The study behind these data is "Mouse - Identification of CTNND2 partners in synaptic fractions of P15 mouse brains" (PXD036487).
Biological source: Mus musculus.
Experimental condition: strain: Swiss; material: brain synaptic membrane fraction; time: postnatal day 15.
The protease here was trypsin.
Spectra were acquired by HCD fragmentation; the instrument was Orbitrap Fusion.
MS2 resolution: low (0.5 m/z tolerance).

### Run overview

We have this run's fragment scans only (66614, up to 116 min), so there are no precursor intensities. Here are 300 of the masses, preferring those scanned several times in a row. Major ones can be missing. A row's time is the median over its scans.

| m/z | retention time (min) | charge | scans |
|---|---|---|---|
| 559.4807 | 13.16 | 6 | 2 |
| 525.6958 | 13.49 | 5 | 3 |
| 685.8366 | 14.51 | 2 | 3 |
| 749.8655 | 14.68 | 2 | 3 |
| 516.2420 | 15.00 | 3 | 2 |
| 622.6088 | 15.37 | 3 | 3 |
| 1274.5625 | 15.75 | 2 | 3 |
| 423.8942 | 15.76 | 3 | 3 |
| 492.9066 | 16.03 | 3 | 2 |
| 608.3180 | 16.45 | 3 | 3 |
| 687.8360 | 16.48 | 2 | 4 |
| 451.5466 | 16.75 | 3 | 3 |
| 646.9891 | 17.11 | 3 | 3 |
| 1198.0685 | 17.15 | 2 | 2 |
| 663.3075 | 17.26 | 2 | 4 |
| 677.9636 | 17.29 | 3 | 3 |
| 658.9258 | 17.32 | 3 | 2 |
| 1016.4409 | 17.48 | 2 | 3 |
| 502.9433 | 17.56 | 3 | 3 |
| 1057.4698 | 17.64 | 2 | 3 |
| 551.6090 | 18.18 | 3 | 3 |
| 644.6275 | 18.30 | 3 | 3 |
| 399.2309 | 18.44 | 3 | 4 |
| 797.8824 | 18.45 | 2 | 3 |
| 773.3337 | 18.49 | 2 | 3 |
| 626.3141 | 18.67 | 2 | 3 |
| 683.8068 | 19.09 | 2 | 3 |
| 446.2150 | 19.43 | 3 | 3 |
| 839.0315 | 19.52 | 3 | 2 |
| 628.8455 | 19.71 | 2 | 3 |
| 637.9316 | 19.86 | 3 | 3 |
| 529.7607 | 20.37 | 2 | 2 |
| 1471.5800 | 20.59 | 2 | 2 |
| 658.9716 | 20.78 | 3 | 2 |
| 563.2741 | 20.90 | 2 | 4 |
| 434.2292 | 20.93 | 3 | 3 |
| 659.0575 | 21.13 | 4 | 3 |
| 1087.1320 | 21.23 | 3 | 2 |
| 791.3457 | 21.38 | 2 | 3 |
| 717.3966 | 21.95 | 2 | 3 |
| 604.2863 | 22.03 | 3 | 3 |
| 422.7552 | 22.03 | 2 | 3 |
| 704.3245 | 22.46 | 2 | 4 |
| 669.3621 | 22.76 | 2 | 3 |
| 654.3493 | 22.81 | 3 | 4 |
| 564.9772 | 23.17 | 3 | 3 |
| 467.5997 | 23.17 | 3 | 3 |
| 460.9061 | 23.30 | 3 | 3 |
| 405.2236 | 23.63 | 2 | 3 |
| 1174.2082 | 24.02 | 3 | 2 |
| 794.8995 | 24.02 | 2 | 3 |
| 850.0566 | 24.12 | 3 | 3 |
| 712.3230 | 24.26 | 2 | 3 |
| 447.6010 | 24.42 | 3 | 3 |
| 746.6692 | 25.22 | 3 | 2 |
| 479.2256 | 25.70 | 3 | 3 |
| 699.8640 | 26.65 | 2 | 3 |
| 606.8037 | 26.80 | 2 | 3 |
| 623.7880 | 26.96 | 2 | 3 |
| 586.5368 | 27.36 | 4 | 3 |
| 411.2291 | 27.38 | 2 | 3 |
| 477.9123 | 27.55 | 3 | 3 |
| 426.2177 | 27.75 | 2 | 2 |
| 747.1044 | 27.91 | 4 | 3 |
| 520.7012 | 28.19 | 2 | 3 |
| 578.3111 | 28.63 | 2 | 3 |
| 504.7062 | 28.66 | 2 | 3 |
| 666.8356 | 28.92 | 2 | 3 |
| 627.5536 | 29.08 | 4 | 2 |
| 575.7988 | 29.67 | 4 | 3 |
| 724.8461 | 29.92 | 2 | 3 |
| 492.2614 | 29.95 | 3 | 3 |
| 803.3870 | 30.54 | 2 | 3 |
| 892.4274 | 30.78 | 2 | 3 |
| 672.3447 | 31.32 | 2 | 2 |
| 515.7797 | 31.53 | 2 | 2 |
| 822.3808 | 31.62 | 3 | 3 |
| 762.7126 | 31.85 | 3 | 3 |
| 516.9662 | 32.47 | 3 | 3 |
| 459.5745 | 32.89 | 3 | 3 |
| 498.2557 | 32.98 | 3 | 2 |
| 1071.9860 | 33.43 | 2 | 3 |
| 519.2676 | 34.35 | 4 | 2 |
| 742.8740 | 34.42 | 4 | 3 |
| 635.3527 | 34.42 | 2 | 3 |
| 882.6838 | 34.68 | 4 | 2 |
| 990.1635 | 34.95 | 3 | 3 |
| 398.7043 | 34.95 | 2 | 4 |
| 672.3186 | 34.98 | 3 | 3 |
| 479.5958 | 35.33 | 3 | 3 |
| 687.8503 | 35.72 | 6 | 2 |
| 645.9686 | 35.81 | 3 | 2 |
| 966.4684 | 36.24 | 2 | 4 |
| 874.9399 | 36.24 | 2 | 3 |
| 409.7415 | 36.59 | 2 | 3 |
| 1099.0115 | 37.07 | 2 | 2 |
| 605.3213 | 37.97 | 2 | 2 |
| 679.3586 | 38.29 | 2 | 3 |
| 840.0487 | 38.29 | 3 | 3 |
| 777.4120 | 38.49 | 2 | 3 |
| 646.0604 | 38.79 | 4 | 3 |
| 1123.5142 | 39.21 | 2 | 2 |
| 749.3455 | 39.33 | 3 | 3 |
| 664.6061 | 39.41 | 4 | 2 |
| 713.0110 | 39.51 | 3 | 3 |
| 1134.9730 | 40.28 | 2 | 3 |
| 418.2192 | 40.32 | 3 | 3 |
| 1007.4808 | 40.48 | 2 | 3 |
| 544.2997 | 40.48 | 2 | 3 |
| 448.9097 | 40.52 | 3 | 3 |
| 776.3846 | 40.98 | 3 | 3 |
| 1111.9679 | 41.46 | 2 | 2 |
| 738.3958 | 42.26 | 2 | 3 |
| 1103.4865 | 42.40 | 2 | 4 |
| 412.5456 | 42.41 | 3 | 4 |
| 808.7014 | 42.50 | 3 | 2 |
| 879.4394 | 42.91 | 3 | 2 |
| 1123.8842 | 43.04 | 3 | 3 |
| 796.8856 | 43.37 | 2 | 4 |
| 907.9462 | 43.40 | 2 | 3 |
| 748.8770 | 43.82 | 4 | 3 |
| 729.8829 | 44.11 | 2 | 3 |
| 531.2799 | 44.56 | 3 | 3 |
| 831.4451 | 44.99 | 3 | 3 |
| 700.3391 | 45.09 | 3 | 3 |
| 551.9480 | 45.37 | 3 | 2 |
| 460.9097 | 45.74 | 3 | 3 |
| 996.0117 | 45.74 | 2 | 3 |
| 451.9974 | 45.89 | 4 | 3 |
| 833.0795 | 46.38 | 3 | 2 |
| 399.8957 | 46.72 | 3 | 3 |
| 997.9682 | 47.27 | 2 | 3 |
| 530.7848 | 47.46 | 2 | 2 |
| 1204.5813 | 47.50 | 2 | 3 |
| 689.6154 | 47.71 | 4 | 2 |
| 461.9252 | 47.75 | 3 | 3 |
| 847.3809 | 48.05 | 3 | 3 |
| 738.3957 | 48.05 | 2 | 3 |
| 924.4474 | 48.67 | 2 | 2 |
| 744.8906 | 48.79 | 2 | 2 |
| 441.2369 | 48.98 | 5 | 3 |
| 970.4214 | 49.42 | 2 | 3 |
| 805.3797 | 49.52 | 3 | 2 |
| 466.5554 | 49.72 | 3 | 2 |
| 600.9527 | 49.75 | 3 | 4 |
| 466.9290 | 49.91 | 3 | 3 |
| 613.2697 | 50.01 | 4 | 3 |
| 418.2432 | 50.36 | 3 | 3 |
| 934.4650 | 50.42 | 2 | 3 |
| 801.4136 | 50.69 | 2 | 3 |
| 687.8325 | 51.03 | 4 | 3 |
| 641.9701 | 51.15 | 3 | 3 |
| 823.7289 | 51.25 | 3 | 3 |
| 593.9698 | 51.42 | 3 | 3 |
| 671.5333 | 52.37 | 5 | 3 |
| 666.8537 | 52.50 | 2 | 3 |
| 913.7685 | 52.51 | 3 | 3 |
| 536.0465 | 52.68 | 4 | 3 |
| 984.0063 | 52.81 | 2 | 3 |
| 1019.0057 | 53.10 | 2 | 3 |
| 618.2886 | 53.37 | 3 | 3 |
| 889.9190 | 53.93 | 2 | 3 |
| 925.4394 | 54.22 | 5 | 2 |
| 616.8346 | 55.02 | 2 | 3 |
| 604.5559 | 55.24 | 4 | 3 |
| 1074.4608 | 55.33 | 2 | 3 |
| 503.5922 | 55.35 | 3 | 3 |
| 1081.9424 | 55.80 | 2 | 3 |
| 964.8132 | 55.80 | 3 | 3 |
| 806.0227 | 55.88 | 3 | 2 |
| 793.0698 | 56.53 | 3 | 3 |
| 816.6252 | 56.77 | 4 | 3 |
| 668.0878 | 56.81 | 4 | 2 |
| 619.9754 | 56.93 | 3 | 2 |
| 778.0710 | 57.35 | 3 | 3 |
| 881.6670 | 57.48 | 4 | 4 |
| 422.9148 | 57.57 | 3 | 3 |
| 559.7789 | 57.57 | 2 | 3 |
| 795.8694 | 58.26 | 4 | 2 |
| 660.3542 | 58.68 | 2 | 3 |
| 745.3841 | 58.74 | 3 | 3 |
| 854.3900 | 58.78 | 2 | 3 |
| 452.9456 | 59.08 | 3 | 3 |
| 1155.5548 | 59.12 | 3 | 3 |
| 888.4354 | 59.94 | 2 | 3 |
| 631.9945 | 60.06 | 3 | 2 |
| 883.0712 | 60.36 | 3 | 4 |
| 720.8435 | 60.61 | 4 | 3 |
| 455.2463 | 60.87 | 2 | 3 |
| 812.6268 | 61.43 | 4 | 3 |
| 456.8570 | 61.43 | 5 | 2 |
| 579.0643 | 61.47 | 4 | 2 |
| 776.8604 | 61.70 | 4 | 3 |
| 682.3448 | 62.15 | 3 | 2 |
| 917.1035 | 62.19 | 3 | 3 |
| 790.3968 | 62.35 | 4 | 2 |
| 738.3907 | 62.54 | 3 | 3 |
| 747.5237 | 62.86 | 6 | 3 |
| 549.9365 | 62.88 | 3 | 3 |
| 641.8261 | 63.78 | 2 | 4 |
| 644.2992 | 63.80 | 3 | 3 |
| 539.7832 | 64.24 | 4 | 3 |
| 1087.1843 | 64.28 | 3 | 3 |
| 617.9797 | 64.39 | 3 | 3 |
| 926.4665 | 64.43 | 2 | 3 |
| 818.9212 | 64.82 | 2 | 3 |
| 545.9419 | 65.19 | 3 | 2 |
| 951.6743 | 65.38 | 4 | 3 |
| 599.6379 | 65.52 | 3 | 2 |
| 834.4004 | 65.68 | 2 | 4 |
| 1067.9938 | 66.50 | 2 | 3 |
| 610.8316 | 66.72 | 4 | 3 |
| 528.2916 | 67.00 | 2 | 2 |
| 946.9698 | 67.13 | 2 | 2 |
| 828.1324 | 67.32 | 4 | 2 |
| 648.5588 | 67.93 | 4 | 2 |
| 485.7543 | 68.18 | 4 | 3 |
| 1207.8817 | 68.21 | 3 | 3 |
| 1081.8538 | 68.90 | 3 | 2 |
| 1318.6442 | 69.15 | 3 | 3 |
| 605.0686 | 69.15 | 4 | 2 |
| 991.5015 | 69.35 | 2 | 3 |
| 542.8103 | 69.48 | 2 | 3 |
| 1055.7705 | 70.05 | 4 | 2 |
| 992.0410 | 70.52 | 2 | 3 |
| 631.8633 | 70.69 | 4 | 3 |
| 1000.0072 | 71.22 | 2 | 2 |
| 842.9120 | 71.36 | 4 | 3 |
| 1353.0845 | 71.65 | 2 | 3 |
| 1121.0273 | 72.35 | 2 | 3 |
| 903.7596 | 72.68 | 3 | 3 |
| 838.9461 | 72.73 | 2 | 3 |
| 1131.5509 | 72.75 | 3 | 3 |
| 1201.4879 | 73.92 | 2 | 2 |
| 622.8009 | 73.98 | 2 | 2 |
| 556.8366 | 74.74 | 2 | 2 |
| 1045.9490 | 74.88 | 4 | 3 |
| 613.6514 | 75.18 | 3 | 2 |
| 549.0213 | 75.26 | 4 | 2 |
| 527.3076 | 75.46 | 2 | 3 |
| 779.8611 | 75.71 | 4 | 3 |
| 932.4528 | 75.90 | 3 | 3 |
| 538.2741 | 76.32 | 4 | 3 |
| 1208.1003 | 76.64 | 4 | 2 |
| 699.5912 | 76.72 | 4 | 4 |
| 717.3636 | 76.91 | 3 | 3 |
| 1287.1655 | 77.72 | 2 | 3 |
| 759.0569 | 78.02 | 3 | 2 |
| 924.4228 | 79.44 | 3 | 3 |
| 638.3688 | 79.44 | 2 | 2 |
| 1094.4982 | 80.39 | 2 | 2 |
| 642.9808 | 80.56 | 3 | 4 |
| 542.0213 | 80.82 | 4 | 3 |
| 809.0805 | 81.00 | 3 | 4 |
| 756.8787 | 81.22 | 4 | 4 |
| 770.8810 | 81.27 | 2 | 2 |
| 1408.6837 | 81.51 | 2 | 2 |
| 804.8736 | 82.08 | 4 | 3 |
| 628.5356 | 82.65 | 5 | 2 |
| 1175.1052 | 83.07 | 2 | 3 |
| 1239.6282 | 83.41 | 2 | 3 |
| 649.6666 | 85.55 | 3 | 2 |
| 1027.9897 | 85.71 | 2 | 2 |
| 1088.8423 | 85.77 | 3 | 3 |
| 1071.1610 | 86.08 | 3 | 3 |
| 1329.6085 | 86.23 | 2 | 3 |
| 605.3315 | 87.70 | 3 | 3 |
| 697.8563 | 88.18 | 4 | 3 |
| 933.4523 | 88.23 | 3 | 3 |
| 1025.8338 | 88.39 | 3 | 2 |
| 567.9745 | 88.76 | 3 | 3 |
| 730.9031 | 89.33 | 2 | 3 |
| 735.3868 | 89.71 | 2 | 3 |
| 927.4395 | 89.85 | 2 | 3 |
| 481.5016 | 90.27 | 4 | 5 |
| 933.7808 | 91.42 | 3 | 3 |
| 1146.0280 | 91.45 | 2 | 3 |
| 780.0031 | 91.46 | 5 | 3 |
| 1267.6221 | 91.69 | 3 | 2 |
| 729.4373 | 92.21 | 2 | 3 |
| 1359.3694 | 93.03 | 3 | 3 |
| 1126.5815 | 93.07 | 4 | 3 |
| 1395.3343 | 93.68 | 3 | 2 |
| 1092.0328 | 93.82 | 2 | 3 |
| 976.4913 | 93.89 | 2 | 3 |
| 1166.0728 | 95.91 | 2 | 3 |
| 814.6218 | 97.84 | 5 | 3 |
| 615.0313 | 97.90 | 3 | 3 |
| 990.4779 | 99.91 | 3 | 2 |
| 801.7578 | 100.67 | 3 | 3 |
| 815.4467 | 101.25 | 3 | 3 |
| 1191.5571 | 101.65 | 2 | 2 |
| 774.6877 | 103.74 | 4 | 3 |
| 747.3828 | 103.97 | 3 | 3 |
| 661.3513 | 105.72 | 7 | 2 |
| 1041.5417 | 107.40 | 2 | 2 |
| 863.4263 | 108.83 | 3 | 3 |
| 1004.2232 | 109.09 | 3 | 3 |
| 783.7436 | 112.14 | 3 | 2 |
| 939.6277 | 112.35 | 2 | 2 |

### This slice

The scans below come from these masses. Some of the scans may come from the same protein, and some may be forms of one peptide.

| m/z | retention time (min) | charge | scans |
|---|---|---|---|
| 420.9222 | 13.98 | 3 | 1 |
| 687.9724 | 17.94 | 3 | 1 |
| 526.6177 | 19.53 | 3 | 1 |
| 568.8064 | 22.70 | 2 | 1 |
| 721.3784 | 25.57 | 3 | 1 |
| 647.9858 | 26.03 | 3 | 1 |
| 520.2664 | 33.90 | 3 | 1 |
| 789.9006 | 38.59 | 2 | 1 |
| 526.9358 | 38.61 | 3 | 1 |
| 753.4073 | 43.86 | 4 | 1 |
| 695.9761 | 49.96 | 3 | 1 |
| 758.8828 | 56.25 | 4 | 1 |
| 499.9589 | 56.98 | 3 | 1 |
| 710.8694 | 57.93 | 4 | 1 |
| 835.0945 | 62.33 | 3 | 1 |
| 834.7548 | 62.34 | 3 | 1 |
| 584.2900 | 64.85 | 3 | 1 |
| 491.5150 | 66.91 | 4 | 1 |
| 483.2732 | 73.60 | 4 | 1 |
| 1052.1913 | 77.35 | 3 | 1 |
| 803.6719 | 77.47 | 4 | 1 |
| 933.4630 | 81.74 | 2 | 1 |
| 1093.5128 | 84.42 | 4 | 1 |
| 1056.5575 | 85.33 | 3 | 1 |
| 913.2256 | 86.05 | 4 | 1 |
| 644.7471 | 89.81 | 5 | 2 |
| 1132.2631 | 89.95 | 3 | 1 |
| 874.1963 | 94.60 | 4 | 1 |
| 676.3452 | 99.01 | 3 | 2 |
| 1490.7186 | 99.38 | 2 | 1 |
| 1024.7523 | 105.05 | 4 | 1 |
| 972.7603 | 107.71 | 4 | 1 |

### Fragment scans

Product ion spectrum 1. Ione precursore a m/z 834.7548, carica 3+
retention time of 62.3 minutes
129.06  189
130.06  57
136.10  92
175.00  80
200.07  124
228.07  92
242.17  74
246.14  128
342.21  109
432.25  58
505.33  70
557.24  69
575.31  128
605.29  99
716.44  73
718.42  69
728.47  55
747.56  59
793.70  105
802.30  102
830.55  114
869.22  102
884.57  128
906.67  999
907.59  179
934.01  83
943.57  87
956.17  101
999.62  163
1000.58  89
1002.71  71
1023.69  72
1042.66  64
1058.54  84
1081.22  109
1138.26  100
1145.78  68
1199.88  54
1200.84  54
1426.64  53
Peptide call: NLNYSVPEEQGAGTVIGNIGKDAR (high, 99%)
From: Protocadherin 17 (Pcdh17, Q5HZI5)
Identified fragments:
- 175.00: y1
- 246.14: y2
- 830.55: y8
- 943.57: y9
- 1042.66: y10
- 1200.84: y12
- 793.70: y16 2+
- 906.67: y18 2+
- 956.17: y19 2+
- 999.62: y20 2+
- 1081.22: y21 2+
- 1138.26: y22 2+
- 228.07: b2
- 342.21: b3
- 505.33: b4
- 575.31: b5-NH3
- 200.07: a2
- 136.10: Y immonium

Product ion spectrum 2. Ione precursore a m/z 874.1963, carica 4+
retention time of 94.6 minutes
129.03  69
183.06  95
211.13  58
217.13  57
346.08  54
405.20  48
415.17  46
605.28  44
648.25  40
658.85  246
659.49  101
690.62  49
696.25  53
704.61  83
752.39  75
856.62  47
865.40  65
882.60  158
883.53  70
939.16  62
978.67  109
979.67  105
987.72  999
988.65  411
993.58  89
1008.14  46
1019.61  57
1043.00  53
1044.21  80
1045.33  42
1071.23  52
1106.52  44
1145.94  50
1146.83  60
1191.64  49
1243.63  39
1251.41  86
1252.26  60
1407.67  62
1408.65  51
Peptide call: TDEATFSKIPIGFIPLGQTSSLSHTLFAESGNK (fairly high, 90%)
From: Acylglycerol kinase, mitochondrial (Agk, Q9ESW4)
Identified fragments:
- 405.20: y4
- 605.28: y6
- 865.40: y8
- 882.60: y17 2+
- 939.16: y18 2+
- 987.72: y19 2+
- 658.85: y19 3+
- 1251.41: y24 2+
- 217.13: b2
- 346.08: b3
- 993.58: b9
- 1407.67: b13
- 704.61: b13 2+
- 978.67: y19-H2O 2+
- 1243.63: b12-NH3
- 1408.65: b13 13C

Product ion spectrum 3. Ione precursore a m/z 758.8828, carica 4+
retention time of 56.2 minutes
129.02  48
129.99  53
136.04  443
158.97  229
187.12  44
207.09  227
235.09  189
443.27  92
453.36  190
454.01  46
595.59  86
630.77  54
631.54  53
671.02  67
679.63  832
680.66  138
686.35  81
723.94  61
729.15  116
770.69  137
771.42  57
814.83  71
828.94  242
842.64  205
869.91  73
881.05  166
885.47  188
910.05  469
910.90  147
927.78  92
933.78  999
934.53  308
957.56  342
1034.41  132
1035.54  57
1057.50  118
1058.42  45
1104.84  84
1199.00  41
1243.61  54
Peptide call: YAASDSEPERDELLVPAAAGPYATVQRR (fairly high, 90%)
From: Caskin-1 (Caskin1, Q6P9K8)
Identified fragments:
- 595.59: y11 2+
- 630.77: y12 2+
- 679.63: y13 2+
- 729.15: y14 2+
- 770.69: y21 3+
- 881.05: y24 3+
- 910.05: y25 3+
- 933.78: y26 3+
- 235.09: b2
- 1243.61: y12-NH3
- 207.09: a2
- 957.56: y27 3+ or b18 2+
- 136.04: Y immonium

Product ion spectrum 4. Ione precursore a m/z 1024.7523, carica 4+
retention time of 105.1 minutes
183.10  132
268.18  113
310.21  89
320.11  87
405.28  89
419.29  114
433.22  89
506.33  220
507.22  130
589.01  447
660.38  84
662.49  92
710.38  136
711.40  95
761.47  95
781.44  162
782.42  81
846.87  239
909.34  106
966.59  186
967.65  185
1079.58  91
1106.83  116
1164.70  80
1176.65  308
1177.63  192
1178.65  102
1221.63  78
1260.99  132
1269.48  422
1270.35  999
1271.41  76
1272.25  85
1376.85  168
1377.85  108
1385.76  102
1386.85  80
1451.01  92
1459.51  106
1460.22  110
Peptide call: MKEIGLHPADGQVCFGQLLGMCDQISFPLGQAGFPVYK as its M+1 isotope (low, 60%) or MKEIGLHPADGQVCFGQLLGMCDQ[Deamidated]ISFPLGQAGFPVYK (very low, 10%) or MKEIGLHPADGQVCFGQ[Deamidated]LLGMCDQISFPLGQAGFPVYK (very low, 10%) or MKEIGLHPADGQ[Deamidated]VCFGQLLGMCDQISFPLGQAGFPVYK (very low, 5%)
Either deamidation, or the instrument picked a heavier isotope.
From: Proline dehydrogenase 1, mitochondrial (Prodh, Q9WU79)
Identified fragments for the leading candidate:
- 310.21: y2
- 506.33: y4
- 710.38: y6
- 781.44: y7
- 966.59: y9
- 1079.58: y10
- 1176.65: y11
- 589.01: y11 2+
- 662.49: y12 2+
- 405.28: b7 2+
- 1376.85: b13
- 1460.22: b27 2+
- 782.42: y7 13C
- 1177.63: y11 13C
- 1377.85: b13 13C

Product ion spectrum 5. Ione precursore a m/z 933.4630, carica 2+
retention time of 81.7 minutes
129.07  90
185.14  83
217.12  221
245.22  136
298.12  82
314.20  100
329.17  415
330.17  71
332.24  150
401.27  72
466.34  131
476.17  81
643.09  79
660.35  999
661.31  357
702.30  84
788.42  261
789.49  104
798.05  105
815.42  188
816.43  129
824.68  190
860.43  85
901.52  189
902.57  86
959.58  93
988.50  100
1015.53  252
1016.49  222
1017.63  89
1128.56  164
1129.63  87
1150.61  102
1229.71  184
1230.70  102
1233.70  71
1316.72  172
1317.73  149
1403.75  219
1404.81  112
Peptide call: MSPFSSTLNLQPSFPGR (high, 99%)
From: E3 ubiquitin-protein ligase TRIM9 (Trim9, Q8C7M3)
Identified fragments:
- 329.17: y3
- 476.17: y4
- 660.35: y6
- 788.42: y7
- 901.52: y8
- 1015.53: y9
- 1128.56: y10
- 1229.71: y11
- 1316.72: y12
- 1403.75: y13
- 702.30: y13 2+
- 824.68: y15 2+
- 815.42: y15-H2O 2+
- 298.12: b3-H2O
- 661.31: y6 13C
- 789.49: y7 13C
- 902.57: y8 13C
- 1129.63: y10 13C
- 1230.70: y11 13C
- 1317.73: y12 13C
- 1404.81: y13 13C

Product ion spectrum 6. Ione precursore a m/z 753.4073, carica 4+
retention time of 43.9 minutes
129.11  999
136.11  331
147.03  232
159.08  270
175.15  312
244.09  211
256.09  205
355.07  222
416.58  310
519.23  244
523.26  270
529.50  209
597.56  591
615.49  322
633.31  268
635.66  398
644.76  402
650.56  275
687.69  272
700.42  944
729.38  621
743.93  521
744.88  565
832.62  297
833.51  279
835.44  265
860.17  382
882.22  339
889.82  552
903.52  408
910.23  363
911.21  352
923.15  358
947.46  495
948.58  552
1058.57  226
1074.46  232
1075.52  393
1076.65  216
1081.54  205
Peptide call: unassigned

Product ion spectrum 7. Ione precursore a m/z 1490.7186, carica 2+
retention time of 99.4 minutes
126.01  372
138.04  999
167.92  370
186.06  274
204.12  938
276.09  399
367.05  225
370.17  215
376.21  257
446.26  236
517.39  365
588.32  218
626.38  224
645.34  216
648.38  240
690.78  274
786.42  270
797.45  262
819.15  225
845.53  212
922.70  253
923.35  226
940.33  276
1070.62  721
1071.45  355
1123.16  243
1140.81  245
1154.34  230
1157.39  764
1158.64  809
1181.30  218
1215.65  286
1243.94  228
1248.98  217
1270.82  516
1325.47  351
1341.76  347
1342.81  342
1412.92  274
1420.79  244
Peptide call: MTTFQDSELSGELQAALSGPAEAGAAAVEK as its M+1 isotope (fairly high, 90%)
From: Caskin-1 (Caskin1, Q6P9K8)
Identified fragments:
- 276.09: y2
- 446.26: y4
- 517.39: y5
- 588.32: y6
- 645.34: y7
- 845.53: y9
- 1070.62: y12
- 1157.39: y13
- 1270.82: y14
- 1341.76: y15
- 1412.92: y16
- 940.33: b8
- 923.35: b8-NH3
- 1140.81: b10 or y13-NH3
- 1071.45: y12 13C
- 1342.81: y15 13C

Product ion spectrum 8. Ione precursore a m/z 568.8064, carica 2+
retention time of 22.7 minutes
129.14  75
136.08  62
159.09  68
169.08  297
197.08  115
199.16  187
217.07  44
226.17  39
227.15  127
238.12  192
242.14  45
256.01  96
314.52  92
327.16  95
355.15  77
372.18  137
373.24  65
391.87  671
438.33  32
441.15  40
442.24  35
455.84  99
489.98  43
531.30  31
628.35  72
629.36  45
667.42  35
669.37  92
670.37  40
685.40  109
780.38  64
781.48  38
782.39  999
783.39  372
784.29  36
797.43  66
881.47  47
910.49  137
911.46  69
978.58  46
Peptide call: ASPVPGPGTPTR (high, 98%)
From: TBC1 domain family member 10B (Tbc1d10b, Q8BHL3)
Identified fragments:
- 373.24: y3
- 531.30: y5
- 628.35: y6
- 314.52: y6 2+
- 685.40: y7
- 782.39: y8
- 391.87: y8 2+
- 881.47: y9
- 978.58: y10
- 489.98: y10 2+
- 159.09: b2
- 256.01: b3
- 667.42: y7-H2O
- 238.12: b3-H2O
- 327.16: a4
- 783.39: y8 13C

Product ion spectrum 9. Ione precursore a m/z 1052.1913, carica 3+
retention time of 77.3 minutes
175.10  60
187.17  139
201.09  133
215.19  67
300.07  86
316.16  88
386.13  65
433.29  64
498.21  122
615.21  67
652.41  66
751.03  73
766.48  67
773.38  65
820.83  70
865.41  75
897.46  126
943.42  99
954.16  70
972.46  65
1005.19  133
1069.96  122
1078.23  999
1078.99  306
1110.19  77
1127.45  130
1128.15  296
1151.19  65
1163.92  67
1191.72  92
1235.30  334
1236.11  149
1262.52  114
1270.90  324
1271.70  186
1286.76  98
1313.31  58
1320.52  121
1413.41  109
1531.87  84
Peptide call: SLEGEVASQVPNTLNEVTPEKLDMTNNPK (fairly high, 90%)
From: Reticulon-3 (Rtn3, Q9ES97)
Identified fragments:
- 1286.76: y11
- 865.41: y15 2+
- 1078.23: y19 2+
- 1127.45: y20 2+
- 1191.72: y21 2+
- 1235.30: y22 2+
- 1270.90: y23 2+
- 1320.52: y24 2+
- 1413.41: y26 2+
- 201.09: b2
- 615.21: b6
- 773.38: b8
- 498.21: b5-H2O

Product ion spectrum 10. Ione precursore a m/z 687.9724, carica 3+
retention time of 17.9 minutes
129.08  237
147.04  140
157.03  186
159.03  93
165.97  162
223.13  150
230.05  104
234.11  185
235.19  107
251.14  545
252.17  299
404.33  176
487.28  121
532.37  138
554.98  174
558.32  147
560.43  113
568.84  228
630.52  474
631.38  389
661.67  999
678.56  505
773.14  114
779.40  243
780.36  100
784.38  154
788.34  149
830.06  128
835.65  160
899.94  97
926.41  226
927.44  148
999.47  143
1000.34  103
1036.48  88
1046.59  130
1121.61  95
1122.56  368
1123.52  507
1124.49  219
Peptide call: RGSGEPAEQSHFMEDGTAR (fairly high, 90%)
From: Caskin-1 (Caskin1, Q6P9K8)
Identified fragments:
- 404.33: y4
- 779.40: y7
- 926.41: y8
- 532.37: y9 2+
- 788.34: y14 2+
- 487.28: b5
- 784.38: b8
- 999.47: b10
- 568.84: b11 2+
- 830.06: b15 2+
- 899.94: b17-H2O 2+
- 129.08: a1
- 780.36: y7 13C
- 927.44: y8 13C
- 1000.34: b10 13C

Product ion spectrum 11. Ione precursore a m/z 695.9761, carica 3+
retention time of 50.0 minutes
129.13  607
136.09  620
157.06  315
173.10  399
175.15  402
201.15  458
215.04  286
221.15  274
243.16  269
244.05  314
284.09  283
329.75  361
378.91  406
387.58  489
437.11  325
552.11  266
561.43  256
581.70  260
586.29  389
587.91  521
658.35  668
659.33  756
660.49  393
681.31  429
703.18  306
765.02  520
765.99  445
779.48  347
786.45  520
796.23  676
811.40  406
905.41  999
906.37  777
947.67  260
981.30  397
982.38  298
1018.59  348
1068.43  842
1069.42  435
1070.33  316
Peptide call: NHPQLSPMISGQDEDMMR (high, 99%)
From: Testis-specific Y-encoded-like protein 4 (Tspyl4, Q8VD63)
Identified fragments:
- 175.15: y1
- 437.11: y3
- 552.11: y4
- 681.31: y5
- 796.23: y6
- 981.30: y8
- 1068.43: y9
- 658.35: y17 3+
- 905.41: b8
- 1018.59: b9
- 581.70: b11 2+
- 703.18: b13 2+
- 659.33: b6-H2O
- 947.67: b17-H2O 2+
- 660.49: b6-H2O 13C
- 982.38: y8 13C
- 1069.42: y9 13C

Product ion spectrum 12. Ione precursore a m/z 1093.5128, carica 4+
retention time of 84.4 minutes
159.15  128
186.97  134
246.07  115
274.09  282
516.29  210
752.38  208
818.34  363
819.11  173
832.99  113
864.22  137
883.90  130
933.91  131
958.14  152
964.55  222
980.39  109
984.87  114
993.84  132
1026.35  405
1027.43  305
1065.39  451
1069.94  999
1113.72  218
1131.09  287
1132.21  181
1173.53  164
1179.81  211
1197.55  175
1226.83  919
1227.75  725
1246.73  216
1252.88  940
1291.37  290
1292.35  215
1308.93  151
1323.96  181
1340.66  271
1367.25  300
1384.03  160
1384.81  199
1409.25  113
Peptide call: EIIEKADEMLSEDVSVEPEGDQGLESLQGKDDYGFPGSQK as its M+2 isotope (fairly high, 90%)
From: Serine/threonine-protein kinase WNK1 (Wnk1, P83741)
Identified fragments:
- 516.29: y5
- 1226.83: y23 2+
- 818.34: y23 3+
- 1291.37: y24 2+
- 1340.66: y25 2+
- 1384.03: y26 2+
- 1252.88: y35 3+
- 752.38: b13 2+
- 980.39: y9-H2O
- 1113.72: y21 2+ or y10

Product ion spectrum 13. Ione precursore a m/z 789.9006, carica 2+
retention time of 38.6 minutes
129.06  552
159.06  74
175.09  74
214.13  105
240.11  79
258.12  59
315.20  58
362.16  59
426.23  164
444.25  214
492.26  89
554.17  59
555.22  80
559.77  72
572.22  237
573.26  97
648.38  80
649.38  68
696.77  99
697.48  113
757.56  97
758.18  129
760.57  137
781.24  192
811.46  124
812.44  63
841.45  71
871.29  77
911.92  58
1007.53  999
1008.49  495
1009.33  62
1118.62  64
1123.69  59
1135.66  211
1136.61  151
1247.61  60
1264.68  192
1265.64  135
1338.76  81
Peptide call: GEKEQPVYAMTGLR (high, 99%)
From: Acylglycerol kinase, mitochondrial (Agk, Q9ESW4)
Identified fragments:
- 175.09: y1
- 648.38: y6
- 811.46: y7
- 1007.53: y9
- 1135.66: y10
- 1264.68: y11
- 696.77: y12 2+
- 315.20: b3
- 444.25: b4
- 572.22: b5
- 1118.62: y10-NH3
- 1247.61: y11-NH3
- 426.23: b4-H2O
- 554.17: b5-H2O
- 555.22: b5-NH3
- 159.06: a2
- 781.24: parent-H2O 2+
- 573.26: b5 13C
- 812.44: y7 13C
- 1008.49: y9 13C
- 1136.61: y10 13C
- 1265.64: y11 13C

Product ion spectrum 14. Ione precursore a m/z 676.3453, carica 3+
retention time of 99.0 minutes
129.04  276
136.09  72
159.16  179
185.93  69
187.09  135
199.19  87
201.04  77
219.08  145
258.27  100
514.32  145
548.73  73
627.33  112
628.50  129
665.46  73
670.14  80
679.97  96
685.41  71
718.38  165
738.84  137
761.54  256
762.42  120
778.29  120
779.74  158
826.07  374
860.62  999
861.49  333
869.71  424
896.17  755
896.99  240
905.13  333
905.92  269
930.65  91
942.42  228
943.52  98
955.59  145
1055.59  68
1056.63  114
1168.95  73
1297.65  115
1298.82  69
Peptide call: KGWAAIEWIIEHSESAIS (high, 99%)
From: PRELI domain containing protein 3A (Prelid3a, Q8VE85)
Identified fragments:
- 219.08: y2
- 187.09: b3 2+
- 514.32: b5
- 627.33: b6
- 942.42: b8
- 1055.59: b9
- 1297.65: b11
- 761.54: b13 2+
- 826.07: b14 2+
- 869.71: b15 2+
- 905.13: b16 2+
- 201.04: y2-H2O
- 860.62: b15-H2O 2+
- 896.17: b16-H2O 2+
- 159.16: W immonium
- 943.52: b8 13C
- 1298.82: b11 13C

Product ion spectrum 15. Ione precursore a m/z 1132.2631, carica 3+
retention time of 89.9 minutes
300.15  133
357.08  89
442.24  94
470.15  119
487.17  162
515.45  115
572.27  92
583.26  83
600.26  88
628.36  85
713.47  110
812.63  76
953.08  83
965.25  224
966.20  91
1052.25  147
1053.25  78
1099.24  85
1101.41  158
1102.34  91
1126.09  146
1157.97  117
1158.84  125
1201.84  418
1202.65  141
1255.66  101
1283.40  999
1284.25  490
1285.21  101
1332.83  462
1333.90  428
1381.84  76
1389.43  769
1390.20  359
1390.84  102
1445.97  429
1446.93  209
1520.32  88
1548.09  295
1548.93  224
Peptide call: NGQGFILVYSLVNQQSFQDIKPMRDQIVR as its M+1 isotope (fairly high, 90%)
From: Ras-related protein Rap-2c (Rap2c, Q8BU31)
Identified fragments:
- 515.45: y4
- 1255.66: y10
- 628.36: y10 2+
- 1052.25: y17 2+
- 1101.41: y18 2+
- 1157.97: y19 2+
- 1201.84: y20 2+
- 1283.40: y21 2+
- 1332.83: y22 2+
- 1389.43: y23 2+
- 1445.97: y24 2+
- 1548.09: y26 2+
- 300.15: b3
- 357.08: b4
- 487.17: b5-NH3
- 600.26: b6-NH3
- 713.47: b7-NH3
- 812.63: b8-NH3
- 1126.09: parent-H2O 3+

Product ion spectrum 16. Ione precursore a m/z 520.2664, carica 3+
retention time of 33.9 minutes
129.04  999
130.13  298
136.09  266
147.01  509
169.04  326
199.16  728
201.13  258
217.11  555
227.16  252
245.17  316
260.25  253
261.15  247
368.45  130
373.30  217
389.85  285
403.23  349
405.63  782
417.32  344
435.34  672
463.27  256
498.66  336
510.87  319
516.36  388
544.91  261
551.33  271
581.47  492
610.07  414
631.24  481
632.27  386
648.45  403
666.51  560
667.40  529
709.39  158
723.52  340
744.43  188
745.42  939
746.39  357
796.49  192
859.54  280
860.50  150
Peptide call: ILDENDNPPRFTK (high, 99%)
From: Protocadherin 17 (Pcdh17, Q5HZI5)
Identified fragments:
- 147.01: y1
- 551.33: y4
- 648.45: y5
- 745.42: y6
- 373.30: y6 2+
- 859.54: y7
- 544.91: y9 2+
- 723.52: y12 2+
- 227.16: b2
- 129.04: y1-H2O
- 199.16: a2
- 746.39: y6 13C
- 860.50: y7 13C

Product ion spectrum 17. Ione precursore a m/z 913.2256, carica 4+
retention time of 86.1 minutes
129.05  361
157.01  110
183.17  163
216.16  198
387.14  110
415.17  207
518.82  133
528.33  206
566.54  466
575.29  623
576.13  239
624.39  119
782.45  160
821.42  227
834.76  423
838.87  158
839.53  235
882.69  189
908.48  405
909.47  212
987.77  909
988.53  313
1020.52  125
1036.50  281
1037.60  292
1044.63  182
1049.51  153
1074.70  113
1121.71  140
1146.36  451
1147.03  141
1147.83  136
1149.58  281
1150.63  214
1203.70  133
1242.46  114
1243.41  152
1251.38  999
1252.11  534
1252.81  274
Against scan 2, the neutral mass is about 156.12 Da heavier. Shared peaks include that scan's y17 2+, y19 2+ and y24 2+. Moved by the same mass, divided by the ion's charge: scan 2's b9 to 1149.58 (b10 here), b13 2+ to 782.45 (b14 2+ here).
Peptide call: RTDEATFSKIPIGFIPLGQTSSLSHTLFAESGNK (low, 60%) or something else (low, 40%)
From: Acylglycerol kinase, mitochondrial (Agk, Q9ESW4), if the peptide is right
Identified fragments:
- 882.69: y17 2+
- 987.77: y19 2+
- 1146.36: y22 2+
- 1251.38: y24 2+
- 834.76: y24 3+
- 821.42: b7
- 908.48: b8
- 1036.50: b9
- 518.82: b9 2+
- 1149.58: b10
- 575.29: b10 2+
- 782.45: b14 2+
- 838.87: b15 2+
- 387.14: y4-H2O
- 129.05: a1 or y1-H2O
- 1121.71: b21-H2O 2+ or a10
- 909.47: b8 13C
- 1150.63: b10 13C

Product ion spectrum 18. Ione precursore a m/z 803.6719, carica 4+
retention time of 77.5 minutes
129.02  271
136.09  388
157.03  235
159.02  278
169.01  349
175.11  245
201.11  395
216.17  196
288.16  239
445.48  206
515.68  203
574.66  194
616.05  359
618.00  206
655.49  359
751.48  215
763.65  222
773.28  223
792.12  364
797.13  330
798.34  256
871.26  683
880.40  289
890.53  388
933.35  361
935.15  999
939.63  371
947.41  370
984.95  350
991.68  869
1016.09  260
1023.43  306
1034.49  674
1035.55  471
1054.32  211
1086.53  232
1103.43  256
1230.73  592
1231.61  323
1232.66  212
Peptide call: GASATVLEETRKETAPVQLPVSGPELAAMMK (fairly high, 90%)
From: E3 ubiquitin-protein ligase HERC2 (Herc2, Q4U2R1)
Identified fragments:
- 890.53: y8
- 947.41: y9
- 1034.49: y10
- 1230.73: y12
- 616.05: y12 2+
- 984.95: y19 2+
- 129.02: b2
- 216.17: b3
- 773.28: b15 2+
- 515.68: b15 3+
- 871.26: b17 2+
- 935.15: b18 2+
- 991.68: b19 2+
- 1035.55: y10 13C
- 1231.61: y12 13C

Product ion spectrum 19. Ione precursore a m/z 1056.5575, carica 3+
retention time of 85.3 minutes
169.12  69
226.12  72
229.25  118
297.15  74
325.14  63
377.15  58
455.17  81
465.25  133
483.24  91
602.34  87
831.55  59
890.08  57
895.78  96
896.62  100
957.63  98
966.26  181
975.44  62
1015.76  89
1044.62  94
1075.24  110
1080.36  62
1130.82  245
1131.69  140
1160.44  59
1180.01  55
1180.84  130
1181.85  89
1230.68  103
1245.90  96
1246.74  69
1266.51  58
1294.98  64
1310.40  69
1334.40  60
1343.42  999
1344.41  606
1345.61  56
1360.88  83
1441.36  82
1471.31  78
Peptide call: ASAGPVPGAVVIAEGLHPSLPSPTGN[Deamidated]STPLGTSK (medium, 75%) or something else (very low, 25%)
From: TBC1 domain family member 10B (Tbc1d10b, Q8BHL3), if the peptide is right
Identified fragments:
- 602.34: y6
- 1160.44: y12
- 975.44: y20 2+
- 1075.24: y22 2+
- 1230.68: y25 2+
- 1266.51: y26 2+
- 1294.98: y27 2+
- 1343.42: y28 2+
- 895.78: y28 3+
- 1441.36: y30 2+
- 483.24: b6
- 966.26: y20-H2O 2+
- 1334.40: y28-H2O 2+
- 465.25: b6-H2O
- 455.17: a6
- 1180.84: b26-H2O 2+ or y24 2+

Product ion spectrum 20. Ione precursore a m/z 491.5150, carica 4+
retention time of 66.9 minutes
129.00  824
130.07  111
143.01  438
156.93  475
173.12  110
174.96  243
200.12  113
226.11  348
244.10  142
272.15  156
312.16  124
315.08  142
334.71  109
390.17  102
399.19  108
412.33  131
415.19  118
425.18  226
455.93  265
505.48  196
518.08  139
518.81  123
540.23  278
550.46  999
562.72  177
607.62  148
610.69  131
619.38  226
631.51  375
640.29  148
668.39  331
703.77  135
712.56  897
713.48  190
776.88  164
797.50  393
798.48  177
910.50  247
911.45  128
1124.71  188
Peptide call: AAGDPKWLDVIEKDLHR (high, 99%)
From: TBC1 domain family member 10B (Tbc1d10b, Q8BHL3)
Identified fragments:
- 174.96: y1
- 312.16: y2
- 425.18: y3
- 668.39: y5
- 334.71: y5 2+
- 797.50: y6
- 399.19: y6 2+
- 910.50: y7
- 455.93: y7 2+
- 505.48: y8 2+
- 1124.71: y9
- 562.72: y9 2+
- 619.38: y10 2+
- 776.88: y12 2+
- 550.46: y13 3+
- 607.62: y15 3+
- 631.51: y16 3+
- 143.01: b2
- 200.12: b3
- 315.08: b4
- 156.93: y2 2+ or y1-H2O
- 518.08: y12 3+ or b10-H2O 2+
- 540.23: y4 or b6
- 712.56: y11 2+ or b13 2+
- 798.48: y6 13C
- 911.45: y7 13C

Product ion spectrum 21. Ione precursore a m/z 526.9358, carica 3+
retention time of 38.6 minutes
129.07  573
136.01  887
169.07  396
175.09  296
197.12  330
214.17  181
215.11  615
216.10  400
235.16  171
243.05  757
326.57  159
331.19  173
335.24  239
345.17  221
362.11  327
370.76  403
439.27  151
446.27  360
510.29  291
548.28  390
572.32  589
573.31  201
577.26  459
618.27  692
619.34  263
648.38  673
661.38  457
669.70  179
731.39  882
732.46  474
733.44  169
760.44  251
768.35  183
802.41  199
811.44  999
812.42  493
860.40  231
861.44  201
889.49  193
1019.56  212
Same neutral mass as scan 13, at another charge and at about the same time. Shared peaks include scan 13's b5, y1, y6 and y7.
Peptide call: GEKEQPVYAMTGLR (high, 99%)
From: Acylglycerol kinase, mitochondrial (Agk, Q9ESW4)
Identified fragments:
- 175.09: y1
- 345.17: y3
- 446.27: y4
- 577.26: y5
- 648.38: y6
- 811.44: y7
- 572.32: b5
- 335.24: b6 2+
- 768.35: b7
- 618.27: b11 2+
- 169.07: b2-H2O
- 136.01: Y immonium
- 573.31: b5 13C
- 812.42: y7 13C

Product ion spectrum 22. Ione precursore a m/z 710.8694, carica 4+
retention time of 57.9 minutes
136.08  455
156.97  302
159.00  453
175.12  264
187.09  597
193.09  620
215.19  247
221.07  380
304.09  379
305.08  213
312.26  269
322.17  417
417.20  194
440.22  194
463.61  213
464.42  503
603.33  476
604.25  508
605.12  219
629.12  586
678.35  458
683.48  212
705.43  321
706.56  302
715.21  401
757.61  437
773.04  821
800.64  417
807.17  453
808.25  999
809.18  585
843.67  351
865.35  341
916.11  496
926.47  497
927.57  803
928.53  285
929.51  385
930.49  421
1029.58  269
Peptide call: unknown

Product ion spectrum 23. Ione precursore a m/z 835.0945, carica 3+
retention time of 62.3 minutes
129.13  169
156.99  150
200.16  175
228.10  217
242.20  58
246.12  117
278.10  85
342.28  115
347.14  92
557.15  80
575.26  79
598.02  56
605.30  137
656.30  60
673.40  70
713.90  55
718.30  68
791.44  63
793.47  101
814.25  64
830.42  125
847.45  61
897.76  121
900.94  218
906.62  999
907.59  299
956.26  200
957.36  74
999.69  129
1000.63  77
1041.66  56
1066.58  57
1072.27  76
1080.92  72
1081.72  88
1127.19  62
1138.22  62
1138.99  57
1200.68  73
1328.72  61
Peptide call: NLNYSVPEEQGAGTVIGNIGKDAR as its M+1 isotope (fairly high, 90%)
From: Protocadherin 17 (Pcdh17, Q5HZI5)
Identified fragments:
- 246.12: y2
- 830.42: y8
- 1200.68: y12
- 1328.72: y14
- 793.47: y16 2+
- 906.62: y18 2+
- 956.26: y19 2+
- 999.69: y20 2+
- 1080.92: y21 2+
- 1138.22: y22 2+
- 228.10: b2
- 342.28: b3
- 156.99: y1-H2O
- 575.26: b5-NH3
- 673.40: b6-H2O
- 200.16: a2
- 897.76: y18-H2O 2+ or y18-NH3 2+

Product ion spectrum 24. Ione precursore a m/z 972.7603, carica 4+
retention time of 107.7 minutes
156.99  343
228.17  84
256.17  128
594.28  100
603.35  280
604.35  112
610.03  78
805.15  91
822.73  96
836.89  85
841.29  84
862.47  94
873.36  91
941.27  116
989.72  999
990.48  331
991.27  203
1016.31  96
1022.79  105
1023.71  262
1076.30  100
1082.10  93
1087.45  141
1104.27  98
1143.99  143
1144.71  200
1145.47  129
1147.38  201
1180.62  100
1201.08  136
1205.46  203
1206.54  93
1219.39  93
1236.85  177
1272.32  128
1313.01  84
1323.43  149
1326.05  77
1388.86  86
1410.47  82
Peptide call: VGVVQLLLSSNMCAALLEPRPGDTTDPNGTSPLHLAAK as its M+2 isotope (fairly high, 85%) or something else (very low, 15%)
From: Caskin-1 (Caskin1, Q6P9K8)
Identified fragments:
- 1205.46: y12
- 603.35: y12 2+
- 1143.99: y22 2+
- 1201.08: y23 2+
- 1323.43: y26 2+
- 1388.86: y27 2+
- 156.99: b2
- 256.17: b3
- 228.17: a3
- 1087.45: y21 2+ or b21-H2O 2+
- 1206.54: y12 13C

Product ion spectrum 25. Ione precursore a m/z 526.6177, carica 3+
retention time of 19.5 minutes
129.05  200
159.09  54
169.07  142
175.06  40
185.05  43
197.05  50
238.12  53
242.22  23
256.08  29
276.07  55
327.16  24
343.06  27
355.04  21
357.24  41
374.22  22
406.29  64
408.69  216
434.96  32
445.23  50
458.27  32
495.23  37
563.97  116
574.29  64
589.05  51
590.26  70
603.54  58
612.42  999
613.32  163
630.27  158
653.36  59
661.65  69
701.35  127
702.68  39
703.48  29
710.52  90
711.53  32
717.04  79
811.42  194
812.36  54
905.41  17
Against scan 8, this peptide measures about 441.23 Da heavier. The peaks in common include that scan's b2 and b3. Moved by the same mass, divided by the ion's charge: scan 8's y8 2+ to 612.42 (y12 2+ here), y10 2+ to 710.52 (y14 2+ here).
Peptide call: ASPVPGPGTPTRTPSR (fairly high, 90%)
From: TBC1 domain family member 10B (Tbc1d10b, Q8BHL3)
Identified fragments:
- 175.06: y1
- 458.27: y8 2+
- 563.97: y11 2+
- 612.42: y12 2+
- 408.69: y12 3+
- 710.52: y14 2+
- 159.09: b2
- 256.08: b3
- 129.05: b3 2+
- 355.04: b4
- 701.35: y14-H2O 2+
- 238.12: b3-H2O

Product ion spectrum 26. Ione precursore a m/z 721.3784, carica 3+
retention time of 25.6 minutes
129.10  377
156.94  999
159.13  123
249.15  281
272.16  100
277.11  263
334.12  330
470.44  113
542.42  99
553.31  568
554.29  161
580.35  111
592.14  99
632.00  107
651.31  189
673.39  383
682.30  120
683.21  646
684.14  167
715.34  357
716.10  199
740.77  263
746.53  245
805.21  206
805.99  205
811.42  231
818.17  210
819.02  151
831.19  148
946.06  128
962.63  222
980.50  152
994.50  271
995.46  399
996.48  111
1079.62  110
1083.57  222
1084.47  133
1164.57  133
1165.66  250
Peptide call: DRPVSQPSLVGSKEEPPPSR (fairly high, 90%)
From: Serine/threonine-protein kinase WNK1 (Wnk1, P83741)
Identified fragments:
- 553.31: y5
- 277.11: y5 2+
- 682.30: y6
- 811.42: y7
- 470.44: y8 2+
- 1083.57: y10
- 542.42: y10 2+
- 592.14: y11 2+
- 946.06: y18 2+
- 272.16: b2
- 980.50: b9
- 1079.62: b10
- 994.50: b19 2+
- 1164.57: y11-H2O
- 683.21: y19 3+ or b6
- 740.77: b14 2+ or y14 2+
- 715.34: parent-H2O 3+
- 554.29: y5 13C
- 1084.47: y10 13C

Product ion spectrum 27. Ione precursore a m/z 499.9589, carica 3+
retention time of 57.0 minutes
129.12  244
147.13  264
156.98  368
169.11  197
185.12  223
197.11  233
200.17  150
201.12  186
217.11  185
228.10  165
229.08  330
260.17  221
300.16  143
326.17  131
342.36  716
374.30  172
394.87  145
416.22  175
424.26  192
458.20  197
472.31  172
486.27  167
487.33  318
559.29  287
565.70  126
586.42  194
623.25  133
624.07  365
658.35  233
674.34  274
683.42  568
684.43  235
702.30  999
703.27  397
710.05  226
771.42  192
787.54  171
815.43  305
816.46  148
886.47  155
Peptide call: SELRSEIPVINLK (high, 99%)
From: Reticulon-3 (Rtn3, Q9ES97)
Identified fragments:
- 147.13: y1
- 260.17: y2
- 374.30: y3
- 487.33: y4
- 586.42: y5
- 683.42: y6
- 342.36: y6 2+
- 217.11: b2
- 486.27: b4
- 702.30: b6
- 815.43: b7
- 129.12: y1-H2O
- 684.43: y6 13C
- 703.27: b6 13C
- 816.46: b7 13C

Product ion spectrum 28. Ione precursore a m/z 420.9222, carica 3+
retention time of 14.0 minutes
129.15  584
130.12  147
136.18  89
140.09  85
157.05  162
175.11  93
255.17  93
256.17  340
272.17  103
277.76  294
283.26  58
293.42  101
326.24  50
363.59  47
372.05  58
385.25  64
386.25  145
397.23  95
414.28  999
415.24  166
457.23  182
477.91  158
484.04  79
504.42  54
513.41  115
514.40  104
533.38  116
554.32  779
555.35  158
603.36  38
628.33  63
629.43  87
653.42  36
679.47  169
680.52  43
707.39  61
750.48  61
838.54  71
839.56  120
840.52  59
Peptide call: RASVPPVPGKPR (high, 99%)
From: Caskin-1 (Caskin1, Q6P9K8)
Identified fragments:
- 175.11: y1
- 272.17: y2
- 457.23: y4
- 554.32: y5
- 653.42: y6
- 750.48: y7
- 283.26: y8 3+
- 414.28: b4
- 256.17: b5 2+
- 707.39: b7
- 157.05: y1-H2O
- 255.17: y2-NH3
- 397.23: b4-NH3
- 129.15: a1
- 386.25: a4
- 555.35: y5 13C

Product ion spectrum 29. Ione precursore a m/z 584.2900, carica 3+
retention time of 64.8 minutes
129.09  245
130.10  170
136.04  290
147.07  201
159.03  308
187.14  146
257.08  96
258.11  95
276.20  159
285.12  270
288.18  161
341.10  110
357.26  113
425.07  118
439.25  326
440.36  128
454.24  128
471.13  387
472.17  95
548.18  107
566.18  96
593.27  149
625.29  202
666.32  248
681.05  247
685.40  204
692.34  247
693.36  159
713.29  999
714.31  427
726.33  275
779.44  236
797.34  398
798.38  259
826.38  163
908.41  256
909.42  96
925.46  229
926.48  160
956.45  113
Peptide call: HFGELEIQATWYEK (fairly high, 90%)
Identified fragments:
- 147.07: y1
- 276.20: y2
- 439.25: y3
- 625.29: y4
- 726.33: y5
- 797.34: y6
- 925.46: y7
- 285.12: b2
- 471.13: b4
- 713.29: b6
- 357.26: b6 2+
- 826.38: b7
- 129.09: y1-H2O
- 779.44: y6-H2O
- 908.41: y7-NH3
- 566.18: b5-H2O
- 257.08: a2
- 136.04: Y immonium
- 159.03: W immonium
- 440.36: y3 13C
- 472.17: b4 13C
- 714.31: b6 13C
- 798.38: y6 13C
- 909.42: y7-NH3 13C
- 926.48: y7 13C

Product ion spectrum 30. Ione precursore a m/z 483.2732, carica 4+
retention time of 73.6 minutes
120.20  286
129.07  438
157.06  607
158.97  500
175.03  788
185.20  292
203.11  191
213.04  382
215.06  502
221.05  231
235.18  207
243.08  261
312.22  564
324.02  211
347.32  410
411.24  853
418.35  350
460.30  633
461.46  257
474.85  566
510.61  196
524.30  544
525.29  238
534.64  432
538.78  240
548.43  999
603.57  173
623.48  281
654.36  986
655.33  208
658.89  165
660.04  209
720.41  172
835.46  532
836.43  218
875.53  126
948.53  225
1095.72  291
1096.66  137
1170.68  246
Peptide call: HWIRLEIFPDVLVHR (high, 99%)
From: E3 ubiquitin-protein ligase HERC2 (Herc2, Q4U2R1)
Identified fragments:
- 175.03: y1
- 312.22: y2
- 411.24: y3
- 524.30: y4
- 623.48: y5
- 324.02: b2
- 948.53: b7
- 474.85: b7 2+
- 654.36: b10 2+
- 720.41: y6-H2O
- 157.06: y1-H2O or y2 2+
- 418.35: y7 2+ or b6 2+
- 548.43: y9 2+ or b8 2+
- 835.46: y7 or b6
- 1095.72: y9 or b8
- 120.20: F immonium
- 158.97: W immonium
- 525.29: y4 13C

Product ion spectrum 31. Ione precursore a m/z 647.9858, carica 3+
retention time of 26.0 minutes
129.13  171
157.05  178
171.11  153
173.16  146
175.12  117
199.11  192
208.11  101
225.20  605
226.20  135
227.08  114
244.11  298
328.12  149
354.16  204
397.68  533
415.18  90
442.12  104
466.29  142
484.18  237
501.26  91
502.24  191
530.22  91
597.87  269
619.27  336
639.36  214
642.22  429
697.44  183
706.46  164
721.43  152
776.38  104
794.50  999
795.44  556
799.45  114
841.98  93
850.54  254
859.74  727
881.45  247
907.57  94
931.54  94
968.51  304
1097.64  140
Peptide call: SHEFQLGNRVDEANTPK (high, 99%)
From: Kinase suppressor of Ras 2 (Ksr2, Q3UVC0)
Identified fragments:
- 244.11: y2
- 173.16: y3 2+
- 530.22: y5
- 721.43: y13 2+
- 859.74: y15 2+
- 619.27: y16 3+
- 225.20: b2
- 354.16: b3
- 501.26: b4
- 129.13: y1-H2O
- 328.12: y3-NH3
- 799.45: b7 or b14 2+

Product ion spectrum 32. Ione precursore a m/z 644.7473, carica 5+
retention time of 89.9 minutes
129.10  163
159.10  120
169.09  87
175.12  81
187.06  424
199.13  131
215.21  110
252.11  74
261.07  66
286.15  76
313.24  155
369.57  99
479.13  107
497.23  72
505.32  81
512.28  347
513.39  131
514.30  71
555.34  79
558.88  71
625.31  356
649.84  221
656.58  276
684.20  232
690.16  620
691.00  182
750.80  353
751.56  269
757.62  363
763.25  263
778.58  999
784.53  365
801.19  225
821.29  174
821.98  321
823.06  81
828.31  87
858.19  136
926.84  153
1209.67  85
Peptide call: RLEDELGGRFLDLSLHDTVTTLILGGHNK (high, 99%)
From: Vacuolar protein sorting-associated protein 16 homolog (Vps16, Q920Q4)
Identified fragments:
- 261.07: y2
- 512.28: y5
- 625.31: y6
- 858.19: b15 2+
- 926.84: b16 2+
- 656.58: b17 3+
- 690.16: b18 3+
- 828.31: b22 3+
- 252.11: b2-H2O
- 497.23: b4-NH3
- 129.10: a1 or y1-H2O
- 313.24: y6 2+ or b5-H2O 2+
- 784.53: y21 3+ or b21-H2O 3+
- 801.19: y15-H2O 2+ or b14 2+
- 513.39: y5 13C

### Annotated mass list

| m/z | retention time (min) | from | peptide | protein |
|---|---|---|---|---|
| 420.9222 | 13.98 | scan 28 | RASVPPVPGKPR | Caskin1 |
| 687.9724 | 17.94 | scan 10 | RGSGEPAEQSHFMEDGTAR | Caskin1 |
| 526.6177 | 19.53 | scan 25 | ASPVPGPGTPTRTPSR | Tbc1d10b |
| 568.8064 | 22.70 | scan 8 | ASPVPGPGTPTR | Tbc1d10b |
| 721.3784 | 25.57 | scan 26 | DRPVSQPSLVGSKEEPPPSR | Wnk1 |
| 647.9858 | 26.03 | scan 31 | SHEFQLGNRVDEANTPK | Ksr2 |
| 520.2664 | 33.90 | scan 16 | ILDENDNPPRFTK | Pcdh17 |
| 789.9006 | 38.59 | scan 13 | GEKEQPVYAMTGLR | Agk |
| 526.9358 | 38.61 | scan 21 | GEKEQPVYAMTGLR | Agk |
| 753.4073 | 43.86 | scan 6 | not assigned | - |
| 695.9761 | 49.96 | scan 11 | NHPQLSPMISGQDEDMMR | Tspyl4 |
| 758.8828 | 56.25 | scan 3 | YAASDSEPERDELLVPAAAGPYATVQRR | Caskin1 |
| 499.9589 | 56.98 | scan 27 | SELRSEIPVINLK | Rtn3 |
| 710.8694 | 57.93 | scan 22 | not assigned | - |
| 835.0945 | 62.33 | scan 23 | NLNYSVPEEQGAGTVIGNIGKDAR as its M+1 isotope | Pcdh17 |
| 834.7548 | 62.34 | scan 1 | NLNYSVPEEQGAGTVIGNIGKDAR | Pcdh17 |
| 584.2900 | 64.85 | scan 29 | HFGELEIQATWYEK | - |
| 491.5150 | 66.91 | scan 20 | AAGDPKWLDVIEKDLHR | Tbc1d10b |
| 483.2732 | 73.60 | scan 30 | HWIRLEIFPDVLVHR | Herc2 |
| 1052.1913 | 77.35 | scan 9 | SLEGEVASQVPNTLNEVTPEKLDMTNNPK | Rtn3 |
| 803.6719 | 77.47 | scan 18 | GASATVLEETRKETAPVQLPVSGPELAAMMK | Herc2 |
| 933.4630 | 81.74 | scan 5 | MSPFSSTLNLQPSFPGR | Trim9 |
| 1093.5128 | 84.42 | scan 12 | EIIEKADEMLSEDVSVEPEGDQGLESLQGKDDYGFPGSQK as its M+2 isotope | Wnk1 |
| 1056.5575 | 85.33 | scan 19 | ASAGPVPGAVVIAEGLHPSLPSPTGN[Deamidated]STPLGTSK (uncertain) | Tbc1d10b, if the peptide is right |
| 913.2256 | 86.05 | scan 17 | RTDEATFSKIPIGFIPLGQTSSLSHTLFAESGNK (uncertain) | Agk, if the peptide is right |
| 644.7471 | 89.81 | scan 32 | RLEDELGGRFLDLSLHDTVTTLILGGHNK | Vps16 |
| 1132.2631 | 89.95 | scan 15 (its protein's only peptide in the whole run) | NGQGFILVYSLVNQQSFQDIKPMRDQIVR as its M+1 isotope | Rap2c (rests on one peptide) |
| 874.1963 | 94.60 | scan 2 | TDEATFSKIPIGFIPLGQTSSLSHTLFAESGNK | Agk |
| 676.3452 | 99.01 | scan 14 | KGWAAIEWIIEHSESAIS | Prelid3a |
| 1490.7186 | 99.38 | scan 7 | MTTFQDSELSGELQAALSGPAEAGAAAVEK as its M+1 isotope | Caskin1 |
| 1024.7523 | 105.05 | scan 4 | MKEIGLHPADGQVCFGQLLGMCDQISFPLGQAGFPVYK as its M+1 isotope (uncertain) | Prodh |
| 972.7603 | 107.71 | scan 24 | VGVVQLLLSSNMCAALLEPRPGDTTDPNGTSPLHLAAK as its M+2 isotope | Caskin1 |

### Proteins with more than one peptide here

- Scans 1, 16 and 23: 2 peptides of Protocadherin 17 (Pcdh17, Q5HZI5). These scans cover residues 20-43 and 460-472 of its 1157 residues.
- Scans 2, 13 and 21: 2 peptides of Acylglycerol kinase, mitochondrial (Agk, Q9ESW4). These scans cover residues 139-171 and 197-210 of its 421 residues. Scan 17 may belong here too.
- Scans 3, 7, 10, 24 and 28: 5 peptides of Caskin-1 (Caskin1, Q6P9K8). These scans cover residues 161-198, 653-682, 757-768, 888-915 and 1081-1099 of its 1431 residues.
- Scans 8, 20 and 25: 3 peptides of TBC1 domain family member 10B (Tbc1d10b, Q8BHL3). These scans cover residues 128-143 and 379-395 of its 798 residues. Scan 19 may belong here too.
- Scans 9 and 27: 2 peptides of Reticulon-3 (Rtn3, Q9ES97). These scans cover residues 354-366 and 529-557 of its 964 residues.
- Scans 12 and 26: 2 peptides of Serine/threonine-protein kinase WNK1 (Wnk1, P83741). These scans cover residues 161-180 and 1178-1217 of its 2377 residues.
- Scans 18 and 30: 2 peptides of E3 ubiquitin-protein ligase HERC2 (Herc2, Q4U2R1). These scans cover residues 1839-1869 and 2819-2833 of its 4836 residues.